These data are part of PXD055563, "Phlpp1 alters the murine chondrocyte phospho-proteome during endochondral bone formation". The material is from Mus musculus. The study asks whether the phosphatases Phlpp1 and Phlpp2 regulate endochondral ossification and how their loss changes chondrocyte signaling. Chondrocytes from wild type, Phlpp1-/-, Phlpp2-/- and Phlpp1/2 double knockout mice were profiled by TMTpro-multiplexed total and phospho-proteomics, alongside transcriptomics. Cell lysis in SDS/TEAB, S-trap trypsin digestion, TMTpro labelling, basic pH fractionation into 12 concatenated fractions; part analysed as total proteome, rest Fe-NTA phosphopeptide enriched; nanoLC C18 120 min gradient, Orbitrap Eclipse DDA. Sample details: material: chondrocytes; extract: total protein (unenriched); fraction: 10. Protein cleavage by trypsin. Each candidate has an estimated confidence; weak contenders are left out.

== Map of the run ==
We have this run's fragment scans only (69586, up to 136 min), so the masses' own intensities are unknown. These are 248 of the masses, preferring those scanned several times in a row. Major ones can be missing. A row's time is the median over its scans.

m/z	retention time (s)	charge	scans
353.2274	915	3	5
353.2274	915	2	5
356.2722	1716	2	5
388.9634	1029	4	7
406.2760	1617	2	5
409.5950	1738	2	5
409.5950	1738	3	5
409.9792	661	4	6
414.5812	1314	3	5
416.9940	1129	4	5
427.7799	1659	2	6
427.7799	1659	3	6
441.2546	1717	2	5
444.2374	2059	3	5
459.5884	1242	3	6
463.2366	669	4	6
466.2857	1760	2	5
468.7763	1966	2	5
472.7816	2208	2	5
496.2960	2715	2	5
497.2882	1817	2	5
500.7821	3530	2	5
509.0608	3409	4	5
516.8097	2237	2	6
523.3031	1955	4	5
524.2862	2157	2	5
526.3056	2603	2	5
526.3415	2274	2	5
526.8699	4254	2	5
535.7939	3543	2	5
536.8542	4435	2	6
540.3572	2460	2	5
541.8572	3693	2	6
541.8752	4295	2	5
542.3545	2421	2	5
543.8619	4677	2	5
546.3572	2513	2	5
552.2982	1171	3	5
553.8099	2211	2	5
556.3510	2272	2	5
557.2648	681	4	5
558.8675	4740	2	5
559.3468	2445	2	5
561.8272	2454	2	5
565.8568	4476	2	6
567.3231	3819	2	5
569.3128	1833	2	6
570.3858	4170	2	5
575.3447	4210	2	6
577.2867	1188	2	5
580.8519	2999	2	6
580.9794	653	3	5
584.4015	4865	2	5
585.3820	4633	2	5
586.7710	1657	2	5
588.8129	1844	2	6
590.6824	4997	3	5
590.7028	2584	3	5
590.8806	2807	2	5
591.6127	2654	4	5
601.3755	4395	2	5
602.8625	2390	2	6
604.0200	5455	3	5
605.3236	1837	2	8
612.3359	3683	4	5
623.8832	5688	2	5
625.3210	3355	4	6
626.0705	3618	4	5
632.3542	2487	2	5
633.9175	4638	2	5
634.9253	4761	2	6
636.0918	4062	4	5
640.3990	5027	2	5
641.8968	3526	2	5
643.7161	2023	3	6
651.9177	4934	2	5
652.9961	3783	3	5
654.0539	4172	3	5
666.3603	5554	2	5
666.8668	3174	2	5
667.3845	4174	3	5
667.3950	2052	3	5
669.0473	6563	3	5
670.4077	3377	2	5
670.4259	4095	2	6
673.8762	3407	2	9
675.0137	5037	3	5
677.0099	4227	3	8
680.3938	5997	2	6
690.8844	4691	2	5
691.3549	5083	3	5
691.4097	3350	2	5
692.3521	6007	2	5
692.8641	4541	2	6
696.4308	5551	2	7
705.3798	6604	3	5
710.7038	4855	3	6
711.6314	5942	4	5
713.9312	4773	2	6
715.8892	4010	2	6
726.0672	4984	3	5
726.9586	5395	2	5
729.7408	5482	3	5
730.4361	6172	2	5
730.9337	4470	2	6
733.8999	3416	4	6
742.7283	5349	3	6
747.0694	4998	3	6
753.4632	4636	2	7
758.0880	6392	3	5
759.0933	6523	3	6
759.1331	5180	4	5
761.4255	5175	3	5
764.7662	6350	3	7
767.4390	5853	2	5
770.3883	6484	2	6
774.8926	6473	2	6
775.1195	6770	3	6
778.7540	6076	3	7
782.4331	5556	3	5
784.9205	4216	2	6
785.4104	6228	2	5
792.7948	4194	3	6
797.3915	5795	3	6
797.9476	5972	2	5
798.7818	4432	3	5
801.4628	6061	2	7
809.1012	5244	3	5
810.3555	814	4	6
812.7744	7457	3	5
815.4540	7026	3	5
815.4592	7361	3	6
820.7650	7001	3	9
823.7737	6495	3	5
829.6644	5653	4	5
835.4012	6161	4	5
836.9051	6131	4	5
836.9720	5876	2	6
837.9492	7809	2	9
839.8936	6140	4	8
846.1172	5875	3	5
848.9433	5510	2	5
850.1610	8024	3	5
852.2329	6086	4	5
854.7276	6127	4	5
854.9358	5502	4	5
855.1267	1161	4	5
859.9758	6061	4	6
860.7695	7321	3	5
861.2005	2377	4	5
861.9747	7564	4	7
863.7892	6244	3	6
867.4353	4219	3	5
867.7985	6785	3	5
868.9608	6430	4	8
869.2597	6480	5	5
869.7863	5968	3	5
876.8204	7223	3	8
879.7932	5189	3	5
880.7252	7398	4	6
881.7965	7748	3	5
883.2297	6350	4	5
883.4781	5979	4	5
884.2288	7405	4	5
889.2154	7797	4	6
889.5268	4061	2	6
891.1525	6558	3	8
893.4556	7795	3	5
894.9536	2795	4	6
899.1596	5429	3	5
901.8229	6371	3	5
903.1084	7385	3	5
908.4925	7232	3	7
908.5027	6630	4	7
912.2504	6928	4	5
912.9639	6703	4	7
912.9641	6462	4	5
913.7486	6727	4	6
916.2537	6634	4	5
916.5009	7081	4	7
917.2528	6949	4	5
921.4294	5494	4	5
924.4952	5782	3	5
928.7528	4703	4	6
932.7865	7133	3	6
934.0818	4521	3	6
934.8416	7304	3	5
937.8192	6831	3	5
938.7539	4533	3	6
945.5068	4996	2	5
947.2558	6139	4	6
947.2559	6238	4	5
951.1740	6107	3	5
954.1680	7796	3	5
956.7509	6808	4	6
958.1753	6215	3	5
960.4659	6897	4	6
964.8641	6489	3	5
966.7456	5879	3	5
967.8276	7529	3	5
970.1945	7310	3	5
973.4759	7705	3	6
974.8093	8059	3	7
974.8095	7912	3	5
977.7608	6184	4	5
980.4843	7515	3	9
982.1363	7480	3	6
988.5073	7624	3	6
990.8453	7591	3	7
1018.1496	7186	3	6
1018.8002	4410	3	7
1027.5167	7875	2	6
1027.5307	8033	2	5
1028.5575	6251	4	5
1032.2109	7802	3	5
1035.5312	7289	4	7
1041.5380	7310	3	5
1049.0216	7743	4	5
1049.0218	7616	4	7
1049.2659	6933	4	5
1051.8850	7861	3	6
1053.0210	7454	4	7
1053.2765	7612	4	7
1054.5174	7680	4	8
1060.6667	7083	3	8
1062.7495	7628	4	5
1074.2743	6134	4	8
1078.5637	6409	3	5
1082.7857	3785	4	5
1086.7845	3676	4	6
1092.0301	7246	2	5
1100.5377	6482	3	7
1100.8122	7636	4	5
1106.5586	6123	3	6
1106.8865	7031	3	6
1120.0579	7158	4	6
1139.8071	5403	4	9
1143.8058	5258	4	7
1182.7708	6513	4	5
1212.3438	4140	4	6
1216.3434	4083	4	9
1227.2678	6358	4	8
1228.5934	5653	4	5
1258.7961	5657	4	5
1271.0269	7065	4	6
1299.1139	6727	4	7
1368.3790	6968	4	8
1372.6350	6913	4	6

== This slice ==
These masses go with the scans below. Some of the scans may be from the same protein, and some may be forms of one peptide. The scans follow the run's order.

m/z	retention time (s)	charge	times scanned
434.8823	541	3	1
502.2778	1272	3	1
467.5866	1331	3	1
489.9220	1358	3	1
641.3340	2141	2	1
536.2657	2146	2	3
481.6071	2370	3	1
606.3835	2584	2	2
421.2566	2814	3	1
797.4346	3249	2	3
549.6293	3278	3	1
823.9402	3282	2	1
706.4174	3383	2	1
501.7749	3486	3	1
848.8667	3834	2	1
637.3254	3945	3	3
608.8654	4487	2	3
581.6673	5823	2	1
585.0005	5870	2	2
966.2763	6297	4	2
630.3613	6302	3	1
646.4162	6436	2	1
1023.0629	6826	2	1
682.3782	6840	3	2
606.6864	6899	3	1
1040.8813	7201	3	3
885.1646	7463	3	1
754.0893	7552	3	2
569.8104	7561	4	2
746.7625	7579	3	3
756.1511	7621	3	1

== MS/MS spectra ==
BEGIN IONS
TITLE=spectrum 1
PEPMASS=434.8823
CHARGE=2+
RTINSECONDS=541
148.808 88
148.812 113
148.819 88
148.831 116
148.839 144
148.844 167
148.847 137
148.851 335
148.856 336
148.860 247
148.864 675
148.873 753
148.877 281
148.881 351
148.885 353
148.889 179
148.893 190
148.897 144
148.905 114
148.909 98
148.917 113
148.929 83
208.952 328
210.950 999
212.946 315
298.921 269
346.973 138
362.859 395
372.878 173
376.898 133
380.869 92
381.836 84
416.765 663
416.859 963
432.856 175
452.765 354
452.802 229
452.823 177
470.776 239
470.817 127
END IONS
Assigned peaks: none made
Candidates: no reliable match

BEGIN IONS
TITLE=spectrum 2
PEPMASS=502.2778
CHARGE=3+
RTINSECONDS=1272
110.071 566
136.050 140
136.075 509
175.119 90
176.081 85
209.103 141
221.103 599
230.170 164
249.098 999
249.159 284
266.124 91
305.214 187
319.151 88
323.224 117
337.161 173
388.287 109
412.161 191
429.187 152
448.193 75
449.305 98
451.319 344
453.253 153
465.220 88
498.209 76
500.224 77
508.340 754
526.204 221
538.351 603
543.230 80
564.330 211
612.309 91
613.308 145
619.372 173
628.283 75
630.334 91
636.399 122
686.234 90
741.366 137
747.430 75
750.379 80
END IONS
Assigned peaks: [(451.319, "y1"), (508.340, "y2"), (636.399, "y3"), (613.308, "b5"), (741.366, "b6"), (619.372, "y3-NH3"), (747.430, "y4-NH3"), (249.159, "a2"), (337.161, "QHA internal"), (429.187, "YQH internal"), (465.220, "QHAQ internal"), (500.224, "YQHA internal"), (110.071, "immonium H"), (136.075, "immonium Y"), (305.214, "intact tag")]
Candidates: {"LYQHAQQQGK(+304.21)": "99%"}

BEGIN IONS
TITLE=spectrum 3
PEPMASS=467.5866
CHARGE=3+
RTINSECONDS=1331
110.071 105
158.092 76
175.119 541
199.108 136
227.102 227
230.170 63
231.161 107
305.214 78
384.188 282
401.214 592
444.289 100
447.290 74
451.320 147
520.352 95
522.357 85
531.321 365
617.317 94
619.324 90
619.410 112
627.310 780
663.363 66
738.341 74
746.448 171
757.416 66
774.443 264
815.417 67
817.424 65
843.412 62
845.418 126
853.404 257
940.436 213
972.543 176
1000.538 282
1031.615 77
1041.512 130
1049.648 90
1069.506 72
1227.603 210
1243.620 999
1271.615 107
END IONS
Assigned peaks: [(175.119, "y1"), (401.214, "y3"), (627.310, "y5"), (853.404, "y7"), (940.436, "y8"), (231.161, "b1++"), (774.443, "b4"), (1000.538, "b6"), (158.092, "y1-NH3"), (384.188, "y3-NH3"), (738.341, "y6-H2O"), (531.321, "b2-NH3"), (757.416, "b4-NH3"), (520.352, "a2"), (746.448, "a4"), (972.543, "a6"), (199.108, "PE-CO internal"), (227.102, "PE internal"), (305.214, "intact tag")]
Candidates: {"(+304.21)-RSPEPEPER": "99%"}

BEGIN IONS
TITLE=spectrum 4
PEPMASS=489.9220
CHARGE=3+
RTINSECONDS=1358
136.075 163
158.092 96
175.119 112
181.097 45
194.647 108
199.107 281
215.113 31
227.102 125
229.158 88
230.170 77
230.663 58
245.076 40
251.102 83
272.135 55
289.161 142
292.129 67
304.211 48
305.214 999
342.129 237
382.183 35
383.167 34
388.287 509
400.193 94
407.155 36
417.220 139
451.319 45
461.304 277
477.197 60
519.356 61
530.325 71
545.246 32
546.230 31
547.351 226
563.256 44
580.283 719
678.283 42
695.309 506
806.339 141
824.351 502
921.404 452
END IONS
Assigned peaks: none made
Candidates: unassigned

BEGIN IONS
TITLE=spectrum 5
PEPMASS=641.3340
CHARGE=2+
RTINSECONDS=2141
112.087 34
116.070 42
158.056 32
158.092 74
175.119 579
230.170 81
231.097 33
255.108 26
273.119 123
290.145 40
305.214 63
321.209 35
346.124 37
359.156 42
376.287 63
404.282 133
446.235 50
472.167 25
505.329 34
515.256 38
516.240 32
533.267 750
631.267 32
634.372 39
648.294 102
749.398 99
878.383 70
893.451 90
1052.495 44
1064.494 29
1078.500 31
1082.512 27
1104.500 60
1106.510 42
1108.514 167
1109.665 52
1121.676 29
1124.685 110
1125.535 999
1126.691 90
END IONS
Assigned peaks: [(175.119, "y1"), (290.145, "y2"), (446.235, "y4"), (533.267, "y5"), (648.294, "y6"), (878.383, "y8"), (404.282, "b1"), (505.329, "b2"), (634.372, "b3"), (749.398, "b4"), (893.451, "b6"), (158.092, "y1-NH3"), (273.119, "y2-NH3"), (515.256, "y5-H2O"), (516.240, "y5-NH3"), (631.267, "y6-NH3"), (376.287, "a1"), (231.097, "TE internal"), (346.124, "TED internal"), (359.156, "DSGV internal"), (112.087, "immonium R-NH3"), (305.214, "intact tag")]
Candidates: {"(+304.21)-VTEDSGVDR": "99%"}

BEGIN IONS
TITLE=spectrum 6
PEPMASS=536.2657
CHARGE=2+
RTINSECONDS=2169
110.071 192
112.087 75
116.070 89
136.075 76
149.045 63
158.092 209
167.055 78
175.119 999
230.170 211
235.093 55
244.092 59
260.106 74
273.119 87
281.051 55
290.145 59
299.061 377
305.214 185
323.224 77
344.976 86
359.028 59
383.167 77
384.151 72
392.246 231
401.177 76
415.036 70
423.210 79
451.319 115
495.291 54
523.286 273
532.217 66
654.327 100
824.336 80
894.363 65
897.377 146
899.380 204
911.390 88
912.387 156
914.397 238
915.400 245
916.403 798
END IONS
Assigned peaks: [(175.119, "y1"), (523.286, "b2"), (654.327, "b3"), (158.092, "y1-NH3"), (401.177, "y4-NH3"), (532.217, "y5-NH3"), (495.291, "a2"), (244.092, "DAG internal"), (112.087, "immonium R-NH3"), (305.214, "intact tag")]
Candidates: {"(+304.21)-M(+15.99)AMDAGR": "90%"}

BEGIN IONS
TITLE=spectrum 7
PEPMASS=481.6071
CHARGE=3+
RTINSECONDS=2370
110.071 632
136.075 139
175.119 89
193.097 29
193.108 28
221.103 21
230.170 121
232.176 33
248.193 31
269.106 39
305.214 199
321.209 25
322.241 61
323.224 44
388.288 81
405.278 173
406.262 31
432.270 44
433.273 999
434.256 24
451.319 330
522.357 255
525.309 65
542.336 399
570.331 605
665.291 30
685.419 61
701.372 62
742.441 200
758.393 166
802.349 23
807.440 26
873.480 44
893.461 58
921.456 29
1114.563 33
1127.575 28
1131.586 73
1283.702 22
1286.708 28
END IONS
Assigned peaks: [(451.319, "y1"), (522.357, "y2"), (685.419, "y3"), (742.441, "y4"), (873.480, "y5"), (433.273, "b1"), (570.331, "b2"), (701.372, "b3"), (758.393, "b4"), (921.456, "b5"), (405.278, "a1"), (542.336, "a2"), (893.461, "a5"), (269.106, "HM internal"), (110.071, "immonium H"), (136.075, "immonium Y"), (305.214, "intact tag")]
Candidates: {"(+304.21)-QHMGYAK(+304.21)": "99%"}

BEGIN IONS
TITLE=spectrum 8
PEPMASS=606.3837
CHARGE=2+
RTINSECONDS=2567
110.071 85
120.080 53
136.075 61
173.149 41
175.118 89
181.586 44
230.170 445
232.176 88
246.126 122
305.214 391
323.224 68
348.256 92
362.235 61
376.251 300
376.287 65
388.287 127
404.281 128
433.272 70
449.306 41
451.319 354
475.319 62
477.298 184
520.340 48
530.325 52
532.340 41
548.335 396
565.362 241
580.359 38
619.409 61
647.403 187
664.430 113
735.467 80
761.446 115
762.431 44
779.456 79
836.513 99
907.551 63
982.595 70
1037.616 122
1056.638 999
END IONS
Assigned peaks: none made
Candidates: no confident match

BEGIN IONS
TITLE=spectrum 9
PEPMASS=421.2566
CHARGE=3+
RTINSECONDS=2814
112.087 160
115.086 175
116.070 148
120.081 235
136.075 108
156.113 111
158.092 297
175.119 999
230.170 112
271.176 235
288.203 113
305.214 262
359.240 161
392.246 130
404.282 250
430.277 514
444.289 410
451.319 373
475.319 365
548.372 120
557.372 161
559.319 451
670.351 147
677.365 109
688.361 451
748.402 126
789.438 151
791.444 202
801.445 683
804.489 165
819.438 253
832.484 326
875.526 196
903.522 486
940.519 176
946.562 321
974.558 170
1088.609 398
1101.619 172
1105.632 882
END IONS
Assigned peaks: [(175.119, "y1"), (288.203, "y2"), (359.240, "y3"), (430.277, "y4"), (559.319, "y5"), (688.361, "y6"), (801.445, "y7"), (832.484, "b4"), (903.522, "b5"), (974.558, "b6"), (158.092, "y1-NH3"), (271.176, "y2-NH3"), (670.351, "y6-H2O"), (557.372, "b2-NH3"), (804.489, "a4"), (875.526, "a5"), (946.562, "a6"), (112.087, "immonium R-NH3"), (305.214, "intact tag")]
Candidates: {"(+304.21)-RLEEAALR": "99%"}

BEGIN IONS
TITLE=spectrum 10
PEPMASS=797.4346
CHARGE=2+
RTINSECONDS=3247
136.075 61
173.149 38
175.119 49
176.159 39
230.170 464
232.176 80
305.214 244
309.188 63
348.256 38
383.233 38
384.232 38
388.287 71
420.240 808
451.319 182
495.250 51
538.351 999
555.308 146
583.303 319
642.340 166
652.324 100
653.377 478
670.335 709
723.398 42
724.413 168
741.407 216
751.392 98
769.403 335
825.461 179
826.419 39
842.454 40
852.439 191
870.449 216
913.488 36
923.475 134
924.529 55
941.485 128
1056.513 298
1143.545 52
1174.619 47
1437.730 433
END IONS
Assigned peaks: [(451.319, "y1"), (538.351, "y2"), (653.377, "y3"), (724.413, "y4"), (825.461, "y5"), (924.529, "y6"), (1174.619, "y8"), (420.240, "b1"), (583.303, "b2"), (670.335, "b3"), (769.403, "b4"), (870.449, "b5"), (941.485, "b6"), (1056.513, "b7"), (1143.545, "b8"), (652.324, "b3-H2O"), (751.392, "b4-H2O"), (852.439, "b5-H2O"), (923.475, "b6-H2O"), (555.308, "a2"), (642.340, "a3"), (741.407, "a4"), (842.454, "a5"), (913.488, "a6"), (136.075, "immonium Y"), (305.214, "intact tag")]
Candidates: {"(+304.21)-DYSVTAN(+0.98)SK(+304.21)": "99%"}

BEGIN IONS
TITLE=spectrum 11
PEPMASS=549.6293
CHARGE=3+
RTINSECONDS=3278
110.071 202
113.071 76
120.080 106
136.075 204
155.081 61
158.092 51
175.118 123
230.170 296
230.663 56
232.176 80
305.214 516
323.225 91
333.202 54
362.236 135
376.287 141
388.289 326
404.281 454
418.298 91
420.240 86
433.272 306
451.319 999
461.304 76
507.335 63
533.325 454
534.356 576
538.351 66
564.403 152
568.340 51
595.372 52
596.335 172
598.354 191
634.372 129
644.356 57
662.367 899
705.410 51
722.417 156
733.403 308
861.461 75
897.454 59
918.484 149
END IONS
Assigned peaks: [(451.319, "y1"), (598.354, "y2"), (404.281, "b1"), (533.325, "b2"), (662.367, "b3"), (733.403, "b4"), (861.461, "b5"), (918.484, "b6"), (534.356, "y2-CH4SO"), (722.417, "y4-CH4SO"), (897.454, "y5-NH3"), (644.356, "b3-H2O"), (376.287, "a1"), (634.372, "a3"), (705.410, "a4"), (305.214, "intact tag")]
Candidates: {"(+304.21)-VEEAQGMM(+15.99)K(+304.21)": "98%"}

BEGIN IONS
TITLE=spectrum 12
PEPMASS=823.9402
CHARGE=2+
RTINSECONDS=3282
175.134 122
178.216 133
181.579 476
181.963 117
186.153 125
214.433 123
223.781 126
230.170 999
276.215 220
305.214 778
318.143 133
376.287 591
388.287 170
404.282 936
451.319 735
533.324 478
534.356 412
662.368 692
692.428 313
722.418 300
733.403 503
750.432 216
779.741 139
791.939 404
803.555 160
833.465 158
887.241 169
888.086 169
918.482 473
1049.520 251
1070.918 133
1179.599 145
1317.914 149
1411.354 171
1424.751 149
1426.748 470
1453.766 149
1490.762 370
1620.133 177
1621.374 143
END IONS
Same neutral mass as scan 11, in a different charge state and at about the same time. The peaks in common include that scan's b1, b2, b3, b4, b6 and y1.
Assigned peaks: [(451.319, "y1"), (404.282, "b1"), (533.324, "b2"), (662.368, "b3"), (733.403, "b4"), (918.482, "b6"), (1049.520, "b7"), (534.356, "y2-CH4SO"), (722.418, "y4-CH4SO"), (1179.599, "y8-CH4SO"), (376.287, "a1"), (791.939, "precursor-CH4SO++"), (305.214, "intact tag")]
Candidates: {"(+304.21)-VEEAQGMM(+15.99)K(+304.21)": "95%", "(+304.21)-VEEAQGM(+15.99)MK(+304.21)": "5%"}
Same sequence; the site is what is uncertain.

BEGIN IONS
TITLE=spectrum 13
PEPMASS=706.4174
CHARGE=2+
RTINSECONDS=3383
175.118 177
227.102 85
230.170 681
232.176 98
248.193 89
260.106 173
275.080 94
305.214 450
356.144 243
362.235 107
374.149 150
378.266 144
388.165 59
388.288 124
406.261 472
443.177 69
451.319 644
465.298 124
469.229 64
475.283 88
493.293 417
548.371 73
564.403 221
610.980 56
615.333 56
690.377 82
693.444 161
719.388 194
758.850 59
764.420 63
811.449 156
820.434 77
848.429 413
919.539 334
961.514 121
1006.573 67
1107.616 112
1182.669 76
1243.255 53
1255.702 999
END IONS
Assigned peaks: [(451.319, "y1"), (564.403, "y2"), (693.444, "y3"), (919.539, "y5"), (1006.573, "y6"), (406.261, "b1"), (493.293, "b2"), (719.388, "b4"), (848.429, "b5"), (961.514, "b6"), (475.283, "b2-H2O"), (378.266, "a1"), (465.298, "a2"), (820.434, "a5"), (227.102, "PE internal"), (356.144, "PEE internal"), (443.177, "SPEE internal"), (469.229, "PEEL internal"), (305.214, "intact tag")]
Candidates: {"(+304.21)-TSPEELK(+304.21)": "98%"}

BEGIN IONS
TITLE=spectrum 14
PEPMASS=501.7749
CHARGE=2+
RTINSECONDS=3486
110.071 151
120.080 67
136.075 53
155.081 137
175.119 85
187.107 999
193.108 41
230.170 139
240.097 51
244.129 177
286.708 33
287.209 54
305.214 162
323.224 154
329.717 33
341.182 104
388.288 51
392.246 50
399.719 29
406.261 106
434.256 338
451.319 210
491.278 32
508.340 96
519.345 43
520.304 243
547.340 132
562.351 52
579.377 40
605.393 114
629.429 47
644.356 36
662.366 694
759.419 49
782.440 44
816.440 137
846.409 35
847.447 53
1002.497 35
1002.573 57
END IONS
Assigned peaks: [(187.107, "y2"), (244.129, "y3"), (341.182, "y4"), (434.256, "b1"), (547.340, "b2"), (662.366, "b3"), (759.419, "b4"), (816.440, "b5"), (644.356, "b3-H2O"), (406.261, "a1"), (519.345, "a2"), (155.081, "PG internal"), (305.214, "intact tag")]
Candidates: {"(+304.21)-ELDPGPA": "98%"}

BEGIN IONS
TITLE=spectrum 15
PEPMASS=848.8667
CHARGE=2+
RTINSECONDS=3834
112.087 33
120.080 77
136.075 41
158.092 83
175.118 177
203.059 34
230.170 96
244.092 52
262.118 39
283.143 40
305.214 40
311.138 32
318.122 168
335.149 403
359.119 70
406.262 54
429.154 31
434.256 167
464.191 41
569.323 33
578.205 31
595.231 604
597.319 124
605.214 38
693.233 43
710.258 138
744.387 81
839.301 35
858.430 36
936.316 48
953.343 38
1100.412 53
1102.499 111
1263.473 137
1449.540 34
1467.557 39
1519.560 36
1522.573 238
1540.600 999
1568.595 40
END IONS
Assigned peaks: [(175.118, "y1"), (335.149, "y2"), (464.191, "y3"), (595.231, "y4"), (710.258, "y5"), (839.301, "y6"), (953.343, "y7"), (1100.412, "y8"), (1263.473, "y9"), (434.256, "b1"), (597.319, "b2"), (744.387, "b3"), (858.430, "b4"), (1102.499, "b6"), (158.092, "y1-NH3"), (318.122, "y2-NH3"), (578.205, "y4-NH3"), (693.233, "y5-NH3"), (936.316, "y7-NH3"), (406.262, "a1"), (569.323, "a2"), (244.092, "NE internal"), (262.118, "FN internal"), (283.143, "YF-CO internal"), (311.138, "YF internal"), (359.119, "NED internal"), (112.087, "immonium R-NH3"), (120.080, "immonium F"), (136.075, "immonium Y"), (305.214, "intact tag")]
Candidates: {"(+304.21)-EYFNEDMEC(+57.02)R": "99%"}

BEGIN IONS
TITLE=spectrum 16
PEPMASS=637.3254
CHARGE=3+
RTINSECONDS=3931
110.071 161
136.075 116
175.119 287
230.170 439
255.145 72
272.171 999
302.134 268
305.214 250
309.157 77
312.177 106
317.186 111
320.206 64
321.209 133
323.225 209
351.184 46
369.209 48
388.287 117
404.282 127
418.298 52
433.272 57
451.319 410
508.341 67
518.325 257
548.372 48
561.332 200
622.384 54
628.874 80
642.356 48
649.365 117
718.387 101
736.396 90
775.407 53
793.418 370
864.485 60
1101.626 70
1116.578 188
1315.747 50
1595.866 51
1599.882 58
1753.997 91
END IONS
Assigned peaks: [(175.119, "y1"), (272.171, "y2"), (642.356, "y6"), (404.282, "b1"), (518.325, "b2"), (649.365, "b3"), (736.396, "b4"), (793.418, "b5"), (255.145, "y2-NH3"), (718.387, "b4-H2O"), (775.407, "b5-H2O"), (305.214, "intact tag")]
Candidates: {"(+304.21)-VNMSGVSSSN(+0.98)GVVDPR": "90%"}

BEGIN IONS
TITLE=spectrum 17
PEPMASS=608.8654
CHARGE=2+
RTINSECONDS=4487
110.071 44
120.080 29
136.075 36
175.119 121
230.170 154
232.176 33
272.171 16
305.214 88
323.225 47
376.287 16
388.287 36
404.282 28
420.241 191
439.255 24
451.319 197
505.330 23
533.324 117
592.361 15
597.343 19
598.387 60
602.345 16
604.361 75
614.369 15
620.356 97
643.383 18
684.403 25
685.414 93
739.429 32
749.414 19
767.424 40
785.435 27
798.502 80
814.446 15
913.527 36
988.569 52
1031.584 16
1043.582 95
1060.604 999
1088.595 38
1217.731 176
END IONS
Assigned peaks: [(175.119, "y1"), (684.403, "y6"), (404.282, "b1"), (533.324, "b2"), (604.361, "b3"), (376.287, "a1"), (505.330, "a2"), (305.214, "intact tag")]
Candidates: {"(+304.21)-VEAPLLDR": "90%"}

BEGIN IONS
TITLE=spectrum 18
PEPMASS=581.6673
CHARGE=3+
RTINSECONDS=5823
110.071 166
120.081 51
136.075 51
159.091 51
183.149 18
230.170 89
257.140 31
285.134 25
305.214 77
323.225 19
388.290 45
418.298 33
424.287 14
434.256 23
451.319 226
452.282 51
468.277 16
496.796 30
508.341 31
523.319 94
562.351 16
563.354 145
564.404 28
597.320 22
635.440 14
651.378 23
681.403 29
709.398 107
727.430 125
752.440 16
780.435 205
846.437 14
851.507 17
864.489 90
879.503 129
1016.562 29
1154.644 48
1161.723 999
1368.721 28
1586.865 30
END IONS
Assigned peaks: [(451.319, "y1"), (727.430, "y3"), (864.489, "y4"), (452.282, "b1"), (523.319, "b2"), (709.398, "b3"), (780.435, "b4"), (879.503, "b5"), (1016.562, "b6"), (562.351, "y2-H2O"), (424.287, "a1"), (681.403, "a3"), (752.440, "a4"), (851.507, "a5"), (257.140, "HF-CO internal"), (285.134, "HF internal"), (110.071, "immonium H"), (120.081, "immonium F"), (159.091, "immonium W"), (305.214, "intact tag")]
Candidates: {"(+304.21)-FAWAVHFEK(+304.21)": "99%"}

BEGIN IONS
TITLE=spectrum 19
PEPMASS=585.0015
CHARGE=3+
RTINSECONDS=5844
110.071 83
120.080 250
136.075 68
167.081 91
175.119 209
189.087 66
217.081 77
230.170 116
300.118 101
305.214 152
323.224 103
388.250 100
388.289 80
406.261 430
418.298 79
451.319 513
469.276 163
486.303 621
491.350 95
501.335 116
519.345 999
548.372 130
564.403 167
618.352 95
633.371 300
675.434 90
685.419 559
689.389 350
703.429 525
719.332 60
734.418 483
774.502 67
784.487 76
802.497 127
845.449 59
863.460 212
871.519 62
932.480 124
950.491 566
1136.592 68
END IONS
Assigned peaks: [(175.119, "y1"), (486.303, "y4"), (633.371, "y5"), (734.418, "y6"), (863.460, "y7"), (950.491, "y8"), (1136.592, "y10"), (406.261, "b1"), (519.345, "b2"), (703.429, "b4"), (802.497, "b5"), (469.276, "y4-NH3"), (845.449, "y7-H2O"), (932.480, "y8-H2O"), (501.335, "b2-H2O"), (685.419, "b4-H2O"), (784.487, "b5-H2O"), (871.519, "b6-H2O"), (491.350, "a2"), (675.434, "a4"), (774.502, "a5"), (189.087, "SE-CO internal"), (217.081, "SE internal"), (120.080, "immonium F"), (305.214, "intact tag")]
Candidates: {"(+304.21)-TLPSVSETFPTLR as its M+1 isotope": "99%"}

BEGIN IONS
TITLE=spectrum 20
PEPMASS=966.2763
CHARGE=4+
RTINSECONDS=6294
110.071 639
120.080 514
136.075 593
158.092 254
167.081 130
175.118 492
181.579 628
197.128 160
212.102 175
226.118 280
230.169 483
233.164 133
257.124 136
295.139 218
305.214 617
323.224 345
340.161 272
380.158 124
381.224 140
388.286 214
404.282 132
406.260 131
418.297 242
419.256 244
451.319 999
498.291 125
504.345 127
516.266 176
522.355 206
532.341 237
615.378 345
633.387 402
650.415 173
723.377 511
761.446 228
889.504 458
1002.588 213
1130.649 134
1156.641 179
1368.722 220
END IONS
Assigned peaks: [(451.319, "y1"), (522.355, "y2"), (650.415, "y3"), (419.256, "b1"), (532.341, "b2"), (633.387, "b3"), (761.446, "b4"), (889.504, "b5"), (1002.588, "b6"), (1130.649, "b7"), (615.378, "b3-H2O"), (504.345, "a2"), (257.124, "AQG internal"), (340.161, "PQN internal"), (305.214, "intact tag")]
Candidates: {"(+304.21)-NLTQQLQTTC(+57.02)QTVLVNAQGLPQNIQDQAK(+304.21) as its M+1 isotope": "90%"}

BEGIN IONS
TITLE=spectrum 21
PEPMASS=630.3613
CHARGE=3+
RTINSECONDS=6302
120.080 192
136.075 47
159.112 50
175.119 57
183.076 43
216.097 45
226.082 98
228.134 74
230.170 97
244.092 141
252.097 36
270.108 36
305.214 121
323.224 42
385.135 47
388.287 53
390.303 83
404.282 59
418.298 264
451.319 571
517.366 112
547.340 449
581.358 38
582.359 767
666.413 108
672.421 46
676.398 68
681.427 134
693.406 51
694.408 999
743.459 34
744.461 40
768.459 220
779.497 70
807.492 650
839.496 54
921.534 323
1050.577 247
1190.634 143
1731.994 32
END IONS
Assigned peaks: [(451.319, "y1"), (582.359, "y2"), (681.427, "y3"), (768.459, "y4"), (839.496, "y5"), (418.298, "b1"), (547.340, "b2"), (694.408, "b3"), (807.492, "b4"), (921.534, "b5"), (1050.577, "b6"), (676.398, "b3-H2O"), (1190.634, "b8-H2O"), (390.303, "a1"), (666.413, "a3"), (779.497, "a4"), (216.097, "NE-CO internal"), (226.082, "NE-H2O internal"), (228.134, "LN internal"), (244.092, "NE internal"), (120.080, "immonium F"), (305.214, "intact tag")]
Candidates: {"(+304.21)-IEFLNEASVMK(+304.21)": "99%"}

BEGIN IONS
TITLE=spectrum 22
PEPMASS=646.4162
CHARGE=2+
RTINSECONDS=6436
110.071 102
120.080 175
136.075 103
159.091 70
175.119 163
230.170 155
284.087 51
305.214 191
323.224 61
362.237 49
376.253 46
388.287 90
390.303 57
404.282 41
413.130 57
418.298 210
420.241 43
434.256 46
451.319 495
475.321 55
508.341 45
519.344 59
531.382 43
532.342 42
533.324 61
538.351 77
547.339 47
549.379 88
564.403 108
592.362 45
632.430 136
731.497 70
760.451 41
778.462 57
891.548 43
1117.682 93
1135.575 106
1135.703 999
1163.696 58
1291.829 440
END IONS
Assigned peaks: [(175.119, "y1"), (592.362, "b3"), (778.462, "b5"), (891.548, "b6"), (760.451, "b5-H2O"), (1291.829, "precursor"), (305.214, "intact tag")]
Candidates: {"(+304.21)-STVVSLLLR": "90%"}

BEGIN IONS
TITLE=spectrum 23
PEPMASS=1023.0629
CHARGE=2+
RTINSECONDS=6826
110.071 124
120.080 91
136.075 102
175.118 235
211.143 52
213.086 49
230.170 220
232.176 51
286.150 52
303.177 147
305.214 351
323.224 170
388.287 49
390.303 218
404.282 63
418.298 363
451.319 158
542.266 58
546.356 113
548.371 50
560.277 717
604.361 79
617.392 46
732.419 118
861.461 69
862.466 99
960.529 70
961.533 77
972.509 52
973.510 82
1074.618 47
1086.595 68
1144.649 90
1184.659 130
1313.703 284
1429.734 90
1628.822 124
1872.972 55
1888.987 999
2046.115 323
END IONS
Assigned peaks: [(175.118, "y1"), (303.177, "y2"), (560.277, "y4"), (972.509, "y8"), (1184.659, "y10"), (1313.703, "y11"), (418.298, "b1"), (546.356, "b2"), (617.392, "b3"), (732.419, "b4"), (861.461, "b5"), (960.529, "b6"), (1144.649, "b8"), (286.150, "y2-NH3"), (542.266, "y4-H2O"), (390.303, "a1"), (305.214, "intact tag"), (961.533, "b6 M+1")]
Candidates: {"(+304.21)-IQADEVIAILDQEQR": "99%"}

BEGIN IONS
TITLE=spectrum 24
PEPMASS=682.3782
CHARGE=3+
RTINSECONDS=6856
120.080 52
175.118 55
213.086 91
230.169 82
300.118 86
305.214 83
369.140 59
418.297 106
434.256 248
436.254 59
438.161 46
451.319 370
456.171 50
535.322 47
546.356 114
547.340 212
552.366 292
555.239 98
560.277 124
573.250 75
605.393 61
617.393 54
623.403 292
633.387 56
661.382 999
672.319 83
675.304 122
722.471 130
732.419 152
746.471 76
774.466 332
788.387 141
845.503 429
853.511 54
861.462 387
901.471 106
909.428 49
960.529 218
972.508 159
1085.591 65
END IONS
Same neutral mass as scan 23, at another charge. The peaks in common include that scan's b2, b3, b4, b5, b6, y1, y4 and y8.
Assigned peaks: [(175.118, "y1"), (560.277, "y4"), (675.304, "y5"), (788.387, "y6"), (901.471, "y7"), (972.508, "y8"), (1085.591, "y9"), (418.297, "b1"), (546.356, "b2"), (617.393, "b3"), (732.419, "b4"), (861.462, "b5"), (960.529, "b6"), (305.214, "intact tag")]
Candidates: {"(+304.21)-IQADEVIAILDQEQR": "99%"}

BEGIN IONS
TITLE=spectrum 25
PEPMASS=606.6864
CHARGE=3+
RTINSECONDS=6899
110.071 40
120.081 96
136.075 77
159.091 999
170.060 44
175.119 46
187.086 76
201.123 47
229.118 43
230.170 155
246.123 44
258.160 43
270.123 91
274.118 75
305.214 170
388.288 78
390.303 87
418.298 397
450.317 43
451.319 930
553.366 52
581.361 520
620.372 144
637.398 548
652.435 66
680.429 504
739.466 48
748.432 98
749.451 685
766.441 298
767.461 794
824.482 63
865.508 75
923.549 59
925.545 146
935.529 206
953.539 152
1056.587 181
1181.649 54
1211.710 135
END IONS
Assigned peaks: [(451.319, "y1"), (637.398, "y2"), (766.441, "y3"), (865.508, "y4"), (418.298, "b1"), (581.361, "b2"), (680.429, "b3"), (767.461, "b4"), (953.539, "b5"), (1181.649, "b7"), (620.372, "y2-NH3"), (748.432, "y3-H2O"), (749.451, "b4-H2O"), (935.529, "b5-H2O"), (390.303, "a1"), (553.366, "a2"), (652.435, "a3"), (739.466, "a4"), (925.545, "a5"), (201.123, "VE-CO internal"), (229.118, "VE internal"), (246.123, "SW-CO internal"), (274.118, "SW internal"), (136.075, "immonium Y"), (159.091, "immonium W"), (305.214, "intact tag")]
Candidates: {"(+304.21)-LYVSWVEWK(+304.21)": "99%"}

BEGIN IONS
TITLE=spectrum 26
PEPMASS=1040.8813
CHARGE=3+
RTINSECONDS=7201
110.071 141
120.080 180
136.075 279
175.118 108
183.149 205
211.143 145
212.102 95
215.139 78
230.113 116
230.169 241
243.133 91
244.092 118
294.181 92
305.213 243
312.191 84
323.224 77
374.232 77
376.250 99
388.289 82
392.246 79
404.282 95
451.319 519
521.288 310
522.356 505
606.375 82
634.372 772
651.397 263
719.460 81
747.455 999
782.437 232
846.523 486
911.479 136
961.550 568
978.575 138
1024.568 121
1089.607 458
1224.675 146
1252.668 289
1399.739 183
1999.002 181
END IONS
Assigned peaks: [(451.319, "y1"), (522.356, "y2"), (651.397, "y3"), (782.437, "y4"), (911.479, "y5"), (1024.568, "y6"), (392.246, "b1"), (521.288, "b2"), (634.372, "b3"), (747.455, "b4"), (846.523, "b5"), (961.550, "b6"), (1089.607, "b7"), (1252.668, "b8"), (1399.739, "b9"), (606.375, "a3"), (719.460, "a4"), (1224.675, "a8"), (183.149, "PL-CO internal"), (211.143, "PL internal"), (212.102, "TQ-H2O internal"), (215.139, "LT internal"), (230.113, "TQ internal"), (243.133, "EL internal"), (244.092, "DQ internal"), (294.181, "PLT-H2O internal"), (312.191, "PLT internal"), (120.080, "immonium F"), (136.075, "immonium Y"), (305.213, "intact tag")]
Candidates: {"(+304.21)-SELLVDQYFPLTQEELEMEAK(+304.21)": "99%"}

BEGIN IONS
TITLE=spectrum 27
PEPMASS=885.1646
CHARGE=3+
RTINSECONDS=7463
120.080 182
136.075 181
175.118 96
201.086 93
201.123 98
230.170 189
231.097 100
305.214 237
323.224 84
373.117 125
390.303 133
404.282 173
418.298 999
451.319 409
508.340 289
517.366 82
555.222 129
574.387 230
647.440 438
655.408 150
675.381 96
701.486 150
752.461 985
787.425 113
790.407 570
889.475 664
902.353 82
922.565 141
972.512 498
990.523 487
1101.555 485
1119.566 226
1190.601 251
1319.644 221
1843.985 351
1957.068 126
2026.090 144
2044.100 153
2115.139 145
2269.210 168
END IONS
Assigned peaks: [(451.319, "y1"), (508.340, "y2"), (655.408, "y3"), (752.461, "y4"), (922.565, "y6"), (418.298, "b1"), (675.381, "b3"), (790.407, "b4"), (889.475, "b5"), (990.523, "b6"), (1119.566, "b7"), (1190.601, "b8"), (1319.644, "b9"), (972.512, "b6-H2O"), (1101.555, "b7-H2O"), (390.303, "a1"), (201.086, "EA internal"), (201.123, "VT internal"), (231.097, "TE internal"), (373.117, "PC(+57.02)D internal"), (120.080, "immonium F"), (305.214, "intact tag")]
Candidates: {"(+304.21)-IPC(+57.02)DVTEAEVISLGLPFGK(+304.21)": "99%"}

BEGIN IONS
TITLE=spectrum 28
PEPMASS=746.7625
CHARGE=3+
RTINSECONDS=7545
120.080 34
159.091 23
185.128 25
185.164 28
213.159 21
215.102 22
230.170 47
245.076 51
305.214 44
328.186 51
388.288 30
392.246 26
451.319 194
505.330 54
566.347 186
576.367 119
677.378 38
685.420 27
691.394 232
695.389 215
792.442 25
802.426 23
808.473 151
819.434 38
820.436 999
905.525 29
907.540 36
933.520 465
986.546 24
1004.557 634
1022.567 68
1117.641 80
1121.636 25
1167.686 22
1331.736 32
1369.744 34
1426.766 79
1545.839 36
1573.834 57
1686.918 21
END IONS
Assigned peaks: [(451.319, "y1"), (566.347, "y2"), (695.389, "y3"), (808.473, "y4"), (907.540, "y5"), (1022.567, "y6"), (1121.636, "y7"), (392.246, "b1"), (505.330, "b2"), (576.367, "b3"), (691.394, "b4"), (820.436, "b5"), (933.520, "b6"), (1004.557, "b7"), (1117.641, "b8"), (1331.736, "b10"), (677.378, "y3-H2O"), (802.426, "b5-H2O"), (986.546, "b7-H2O"), (792.442, "a5"), (905.525, "a6"), (185.128, "LA internal"), (185.164, "LV-CO internal"), (213.159, "LV internal"), (215.102, "VD internal"), (245.076, "DE internal"), (328.186, "LVD internal"), (305.214, "intact tag")]
Candidates: {"(+304.21)-SLADELALVDVLEDK(+304.21)": "99%"}

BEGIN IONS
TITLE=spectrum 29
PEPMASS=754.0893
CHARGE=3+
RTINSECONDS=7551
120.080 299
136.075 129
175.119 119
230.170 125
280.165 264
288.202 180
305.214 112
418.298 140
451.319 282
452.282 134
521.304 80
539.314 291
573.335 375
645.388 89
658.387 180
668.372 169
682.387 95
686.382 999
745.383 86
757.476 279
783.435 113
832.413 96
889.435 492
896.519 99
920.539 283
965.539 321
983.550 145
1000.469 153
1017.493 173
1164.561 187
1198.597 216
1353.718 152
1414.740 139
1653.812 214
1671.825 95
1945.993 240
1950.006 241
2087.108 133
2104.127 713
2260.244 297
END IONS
Assigned peaks: [(451.319, "y1"), (1353.718, "b10"), (2260.244, "precursor"), (305.214, "intact tag")]
Candidates: {"(+304.21)-SLADELALVDVLEDK(+304.21) and a sodium ion in place of a proton (+21.982 Da), position not fixed by the fragments": "35%", "(+304.21)-QLDNPARIPPC(+57.02)GWK(+304.21)": "10%"}
More than one peptide fits the precursor and some of the fragments.

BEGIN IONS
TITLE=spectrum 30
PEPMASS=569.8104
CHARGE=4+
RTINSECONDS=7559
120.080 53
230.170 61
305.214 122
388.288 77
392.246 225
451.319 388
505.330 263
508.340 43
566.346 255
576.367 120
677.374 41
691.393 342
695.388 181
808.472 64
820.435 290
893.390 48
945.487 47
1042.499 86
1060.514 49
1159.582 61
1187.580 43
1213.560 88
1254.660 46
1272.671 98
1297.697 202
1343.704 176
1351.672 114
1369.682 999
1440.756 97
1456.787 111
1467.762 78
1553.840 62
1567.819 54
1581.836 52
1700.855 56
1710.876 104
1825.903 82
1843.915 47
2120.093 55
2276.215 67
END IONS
Against scan 28, this peptide measures about 37.95 Da heavier. Shared peaks include that scan's b2, b3, b4, b5, y1, y2, y3 and y4. Shifted by that mass: that scan's b10 to 1369.682, y6 to 1060.514, y7 to 1159.582.
Assigned peaks: [(451.319, "y1"), (566.346, "y2"), (695.388, "y3"), (808.472, "y4"), (1060.514, "y6"), (1159.582, "y7"), (1272.671, "y8"), (1343.704, "y9"), (1456.787, "y10"), (1700.855, "y12"), (392.246, "b1"), (505.330, "b2"), (576.367, "b3"), (691.393, "b4"), (820.435, "b5"), (1369.682, "b10"), (1581.836, "b12"), (1710.876, "b13"), (1825.903, "b14"), (677.374, "y3-H2O"), (1042.499, "y6-H2O"), (1254.660, "y8-H2O"), (1567.819, "y11-H2O"), (1351.672, "b10-H2O"), (1553.840, "a12"), (2276.215, "precursor"), (305.214, "intact tag")]
Candidates: {"(+304.21)-SLADELALVDVLEDK(+304.21) and a calcium ion in place of two protons (+37.947 Da), position not fixed by the fragments": "90%"}

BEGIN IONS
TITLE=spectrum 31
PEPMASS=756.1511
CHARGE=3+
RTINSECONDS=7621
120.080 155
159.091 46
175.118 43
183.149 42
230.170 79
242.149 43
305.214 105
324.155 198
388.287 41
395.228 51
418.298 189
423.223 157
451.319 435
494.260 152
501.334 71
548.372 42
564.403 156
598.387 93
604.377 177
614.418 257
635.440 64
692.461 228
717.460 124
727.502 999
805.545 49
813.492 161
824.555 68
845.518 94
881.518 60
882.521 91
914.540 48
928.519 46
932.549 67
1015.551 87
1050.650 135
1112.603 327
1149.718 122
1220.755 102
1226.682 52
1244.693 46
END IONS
Assigned peaks: none made
Candidates: no confident match

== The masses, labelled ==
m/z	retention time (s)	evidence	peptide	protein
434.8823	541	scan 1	not assigned	-
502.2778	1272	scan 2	LYQHAQQQGK(+304.21)	Ltbp1
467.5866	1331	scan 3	(+304.21)-RSPEPEPER	P3h2
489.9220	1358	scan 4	not assigned	-
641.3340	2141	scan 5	(+304.21)-VTEDSGVDR	Ltbp1
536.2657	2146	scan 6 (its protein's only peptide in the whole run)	(+304.21)-M(+15.99)AMDAGR	Myt1l (rests on one peptide)
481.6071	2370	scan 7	(+304.21)-QHMGYAK(+304.21)	Luc7l3
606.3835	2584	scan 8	not assigned	-
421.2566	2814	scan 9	(+304.21)-RLEEAALR	Ccdc47
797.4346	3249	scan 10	(+304.21)-DYSVTAN(+0.98)SK(+304.21)	Ldhb
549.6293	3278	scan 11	(+304.21)-VEEAQGMM(+15.99)K(+304.21)	Luc7l3
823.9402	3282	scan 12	(+304.21)-VEEAQGMM(+15.99)K(+304.21) (site uncertain)	Luc7l3
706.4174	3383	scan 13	(+304.21)-TSPEELK(+304.21)	Lsg1
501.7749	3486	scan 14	(+304.21)-ELDPGPA	Vma22
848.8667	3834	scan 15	(+304.21)-EYFNEDMEC(+57.02)R	P3h2
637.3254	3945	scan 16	(+304.21)-VNMSGVSSSN(+0.98)GVVDPR	Ube2v1
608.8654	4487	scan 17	(+304.21)-VEAPLLDR	P3h2
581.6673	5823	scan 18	(+304.21)-FAWAVHFEK(+304.21)	Lsg1
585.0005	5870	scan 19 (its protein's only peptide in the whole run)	(+304.21)-TLPSVSETFPTLR as its M+1 isotope	Ttc13 (rests on one peptide)
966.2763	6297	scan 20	(+304.21)-NLTQQLQTTC(+57.02)QTVLVNAQGLPQNIQDQAK(+304.21) as its M+1 isotope	Plin2
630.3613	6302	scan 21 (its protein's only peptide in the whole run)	(+304.21)-IEFLNEASVMK(+304.21)	Igf1r (or a close relative) (rests on one peptide)
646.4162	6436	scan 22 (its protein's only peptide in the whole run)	(+304.21)-STVVSLLLR	Abcb10 (rests on one peptide)
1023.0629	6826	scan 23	(+304.21)-IQADEVIAILDQEQR	P3h2
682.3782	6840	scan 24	(+304.21)-IQADEVIAILDQEQR	P3h2
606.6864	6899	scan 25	(+304.21)-LYVSWVEWK(+304.21)	Plin2
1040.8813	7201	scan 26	(+304.21)-SELLVDQYFPLTQEELEMEAK(+304.21)	Plin2
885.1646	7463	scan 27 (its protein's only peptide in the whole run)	(+304.21)-IPC(+57.02)DVTEAEVISLGLPFGK(+304.21)	Ptbp3 (rests on one peptide)
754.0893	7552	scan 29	(+304.21)-SLADELALVDVLEDK(+304.21), carrying a sodium ion in place of a proton (+21.982 Da) at an undetermined site (only a guess)	Ldhb, if the peptide is right
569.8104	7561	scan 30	(+304.21)-SLADELALVDVLEDK(+304.21) with a calcium ion in place of two protons (+37.947 Da); the site is not settled	Ldhb
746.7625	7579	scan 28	(+304.21)-SLADELALVDVLEDK(+304.21)	Ldhb
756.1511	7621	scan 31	not assigned	-

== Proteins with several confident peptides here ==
- Scans 2 and 5: 2 peptides of Latent-transforming growth factor beta-binding protein 1 (Ltbp1, Q8CG19). These scans cover residues 434-443 and 1323-1331 of its 1712 residues.
- Scans 3, 15, 17, 23 and 24: 4 peptides of Prolyl 3-hydroxylase 2 (P3h2, Q8CG71). These scans cover residues 28-36, 193-200, 234-243 and 676-690 of its 703 residues.
- Scans 7, 11 and 12: 2 peptides of Luc7-like protein 3 (Luc7l3, Q5SUF2). These scans cover residues 152-160 and 216-222 of its 432 residues.
- Scans 10, 28 and 30: 2 peptides of L-lactate dehydrogenase B chain (Ldhb, P16125). These scans cover residues 44-58 and 83-91 of its 334 residues. Scan 29 may belong here too.
- Scans 13 and 18: 2 peptides of Large subunit GTPase 1 homolog (Lsg1, Q3UM18). These scans cover residues 123-129 and 223-231 of its 644 residues.
- Scans 20, 25 and 26: 3 peptides of Perilipin-2 (Plin2, P43883). These scans cover residues 181-201, 279-287 and 314-342 of its 425 residues.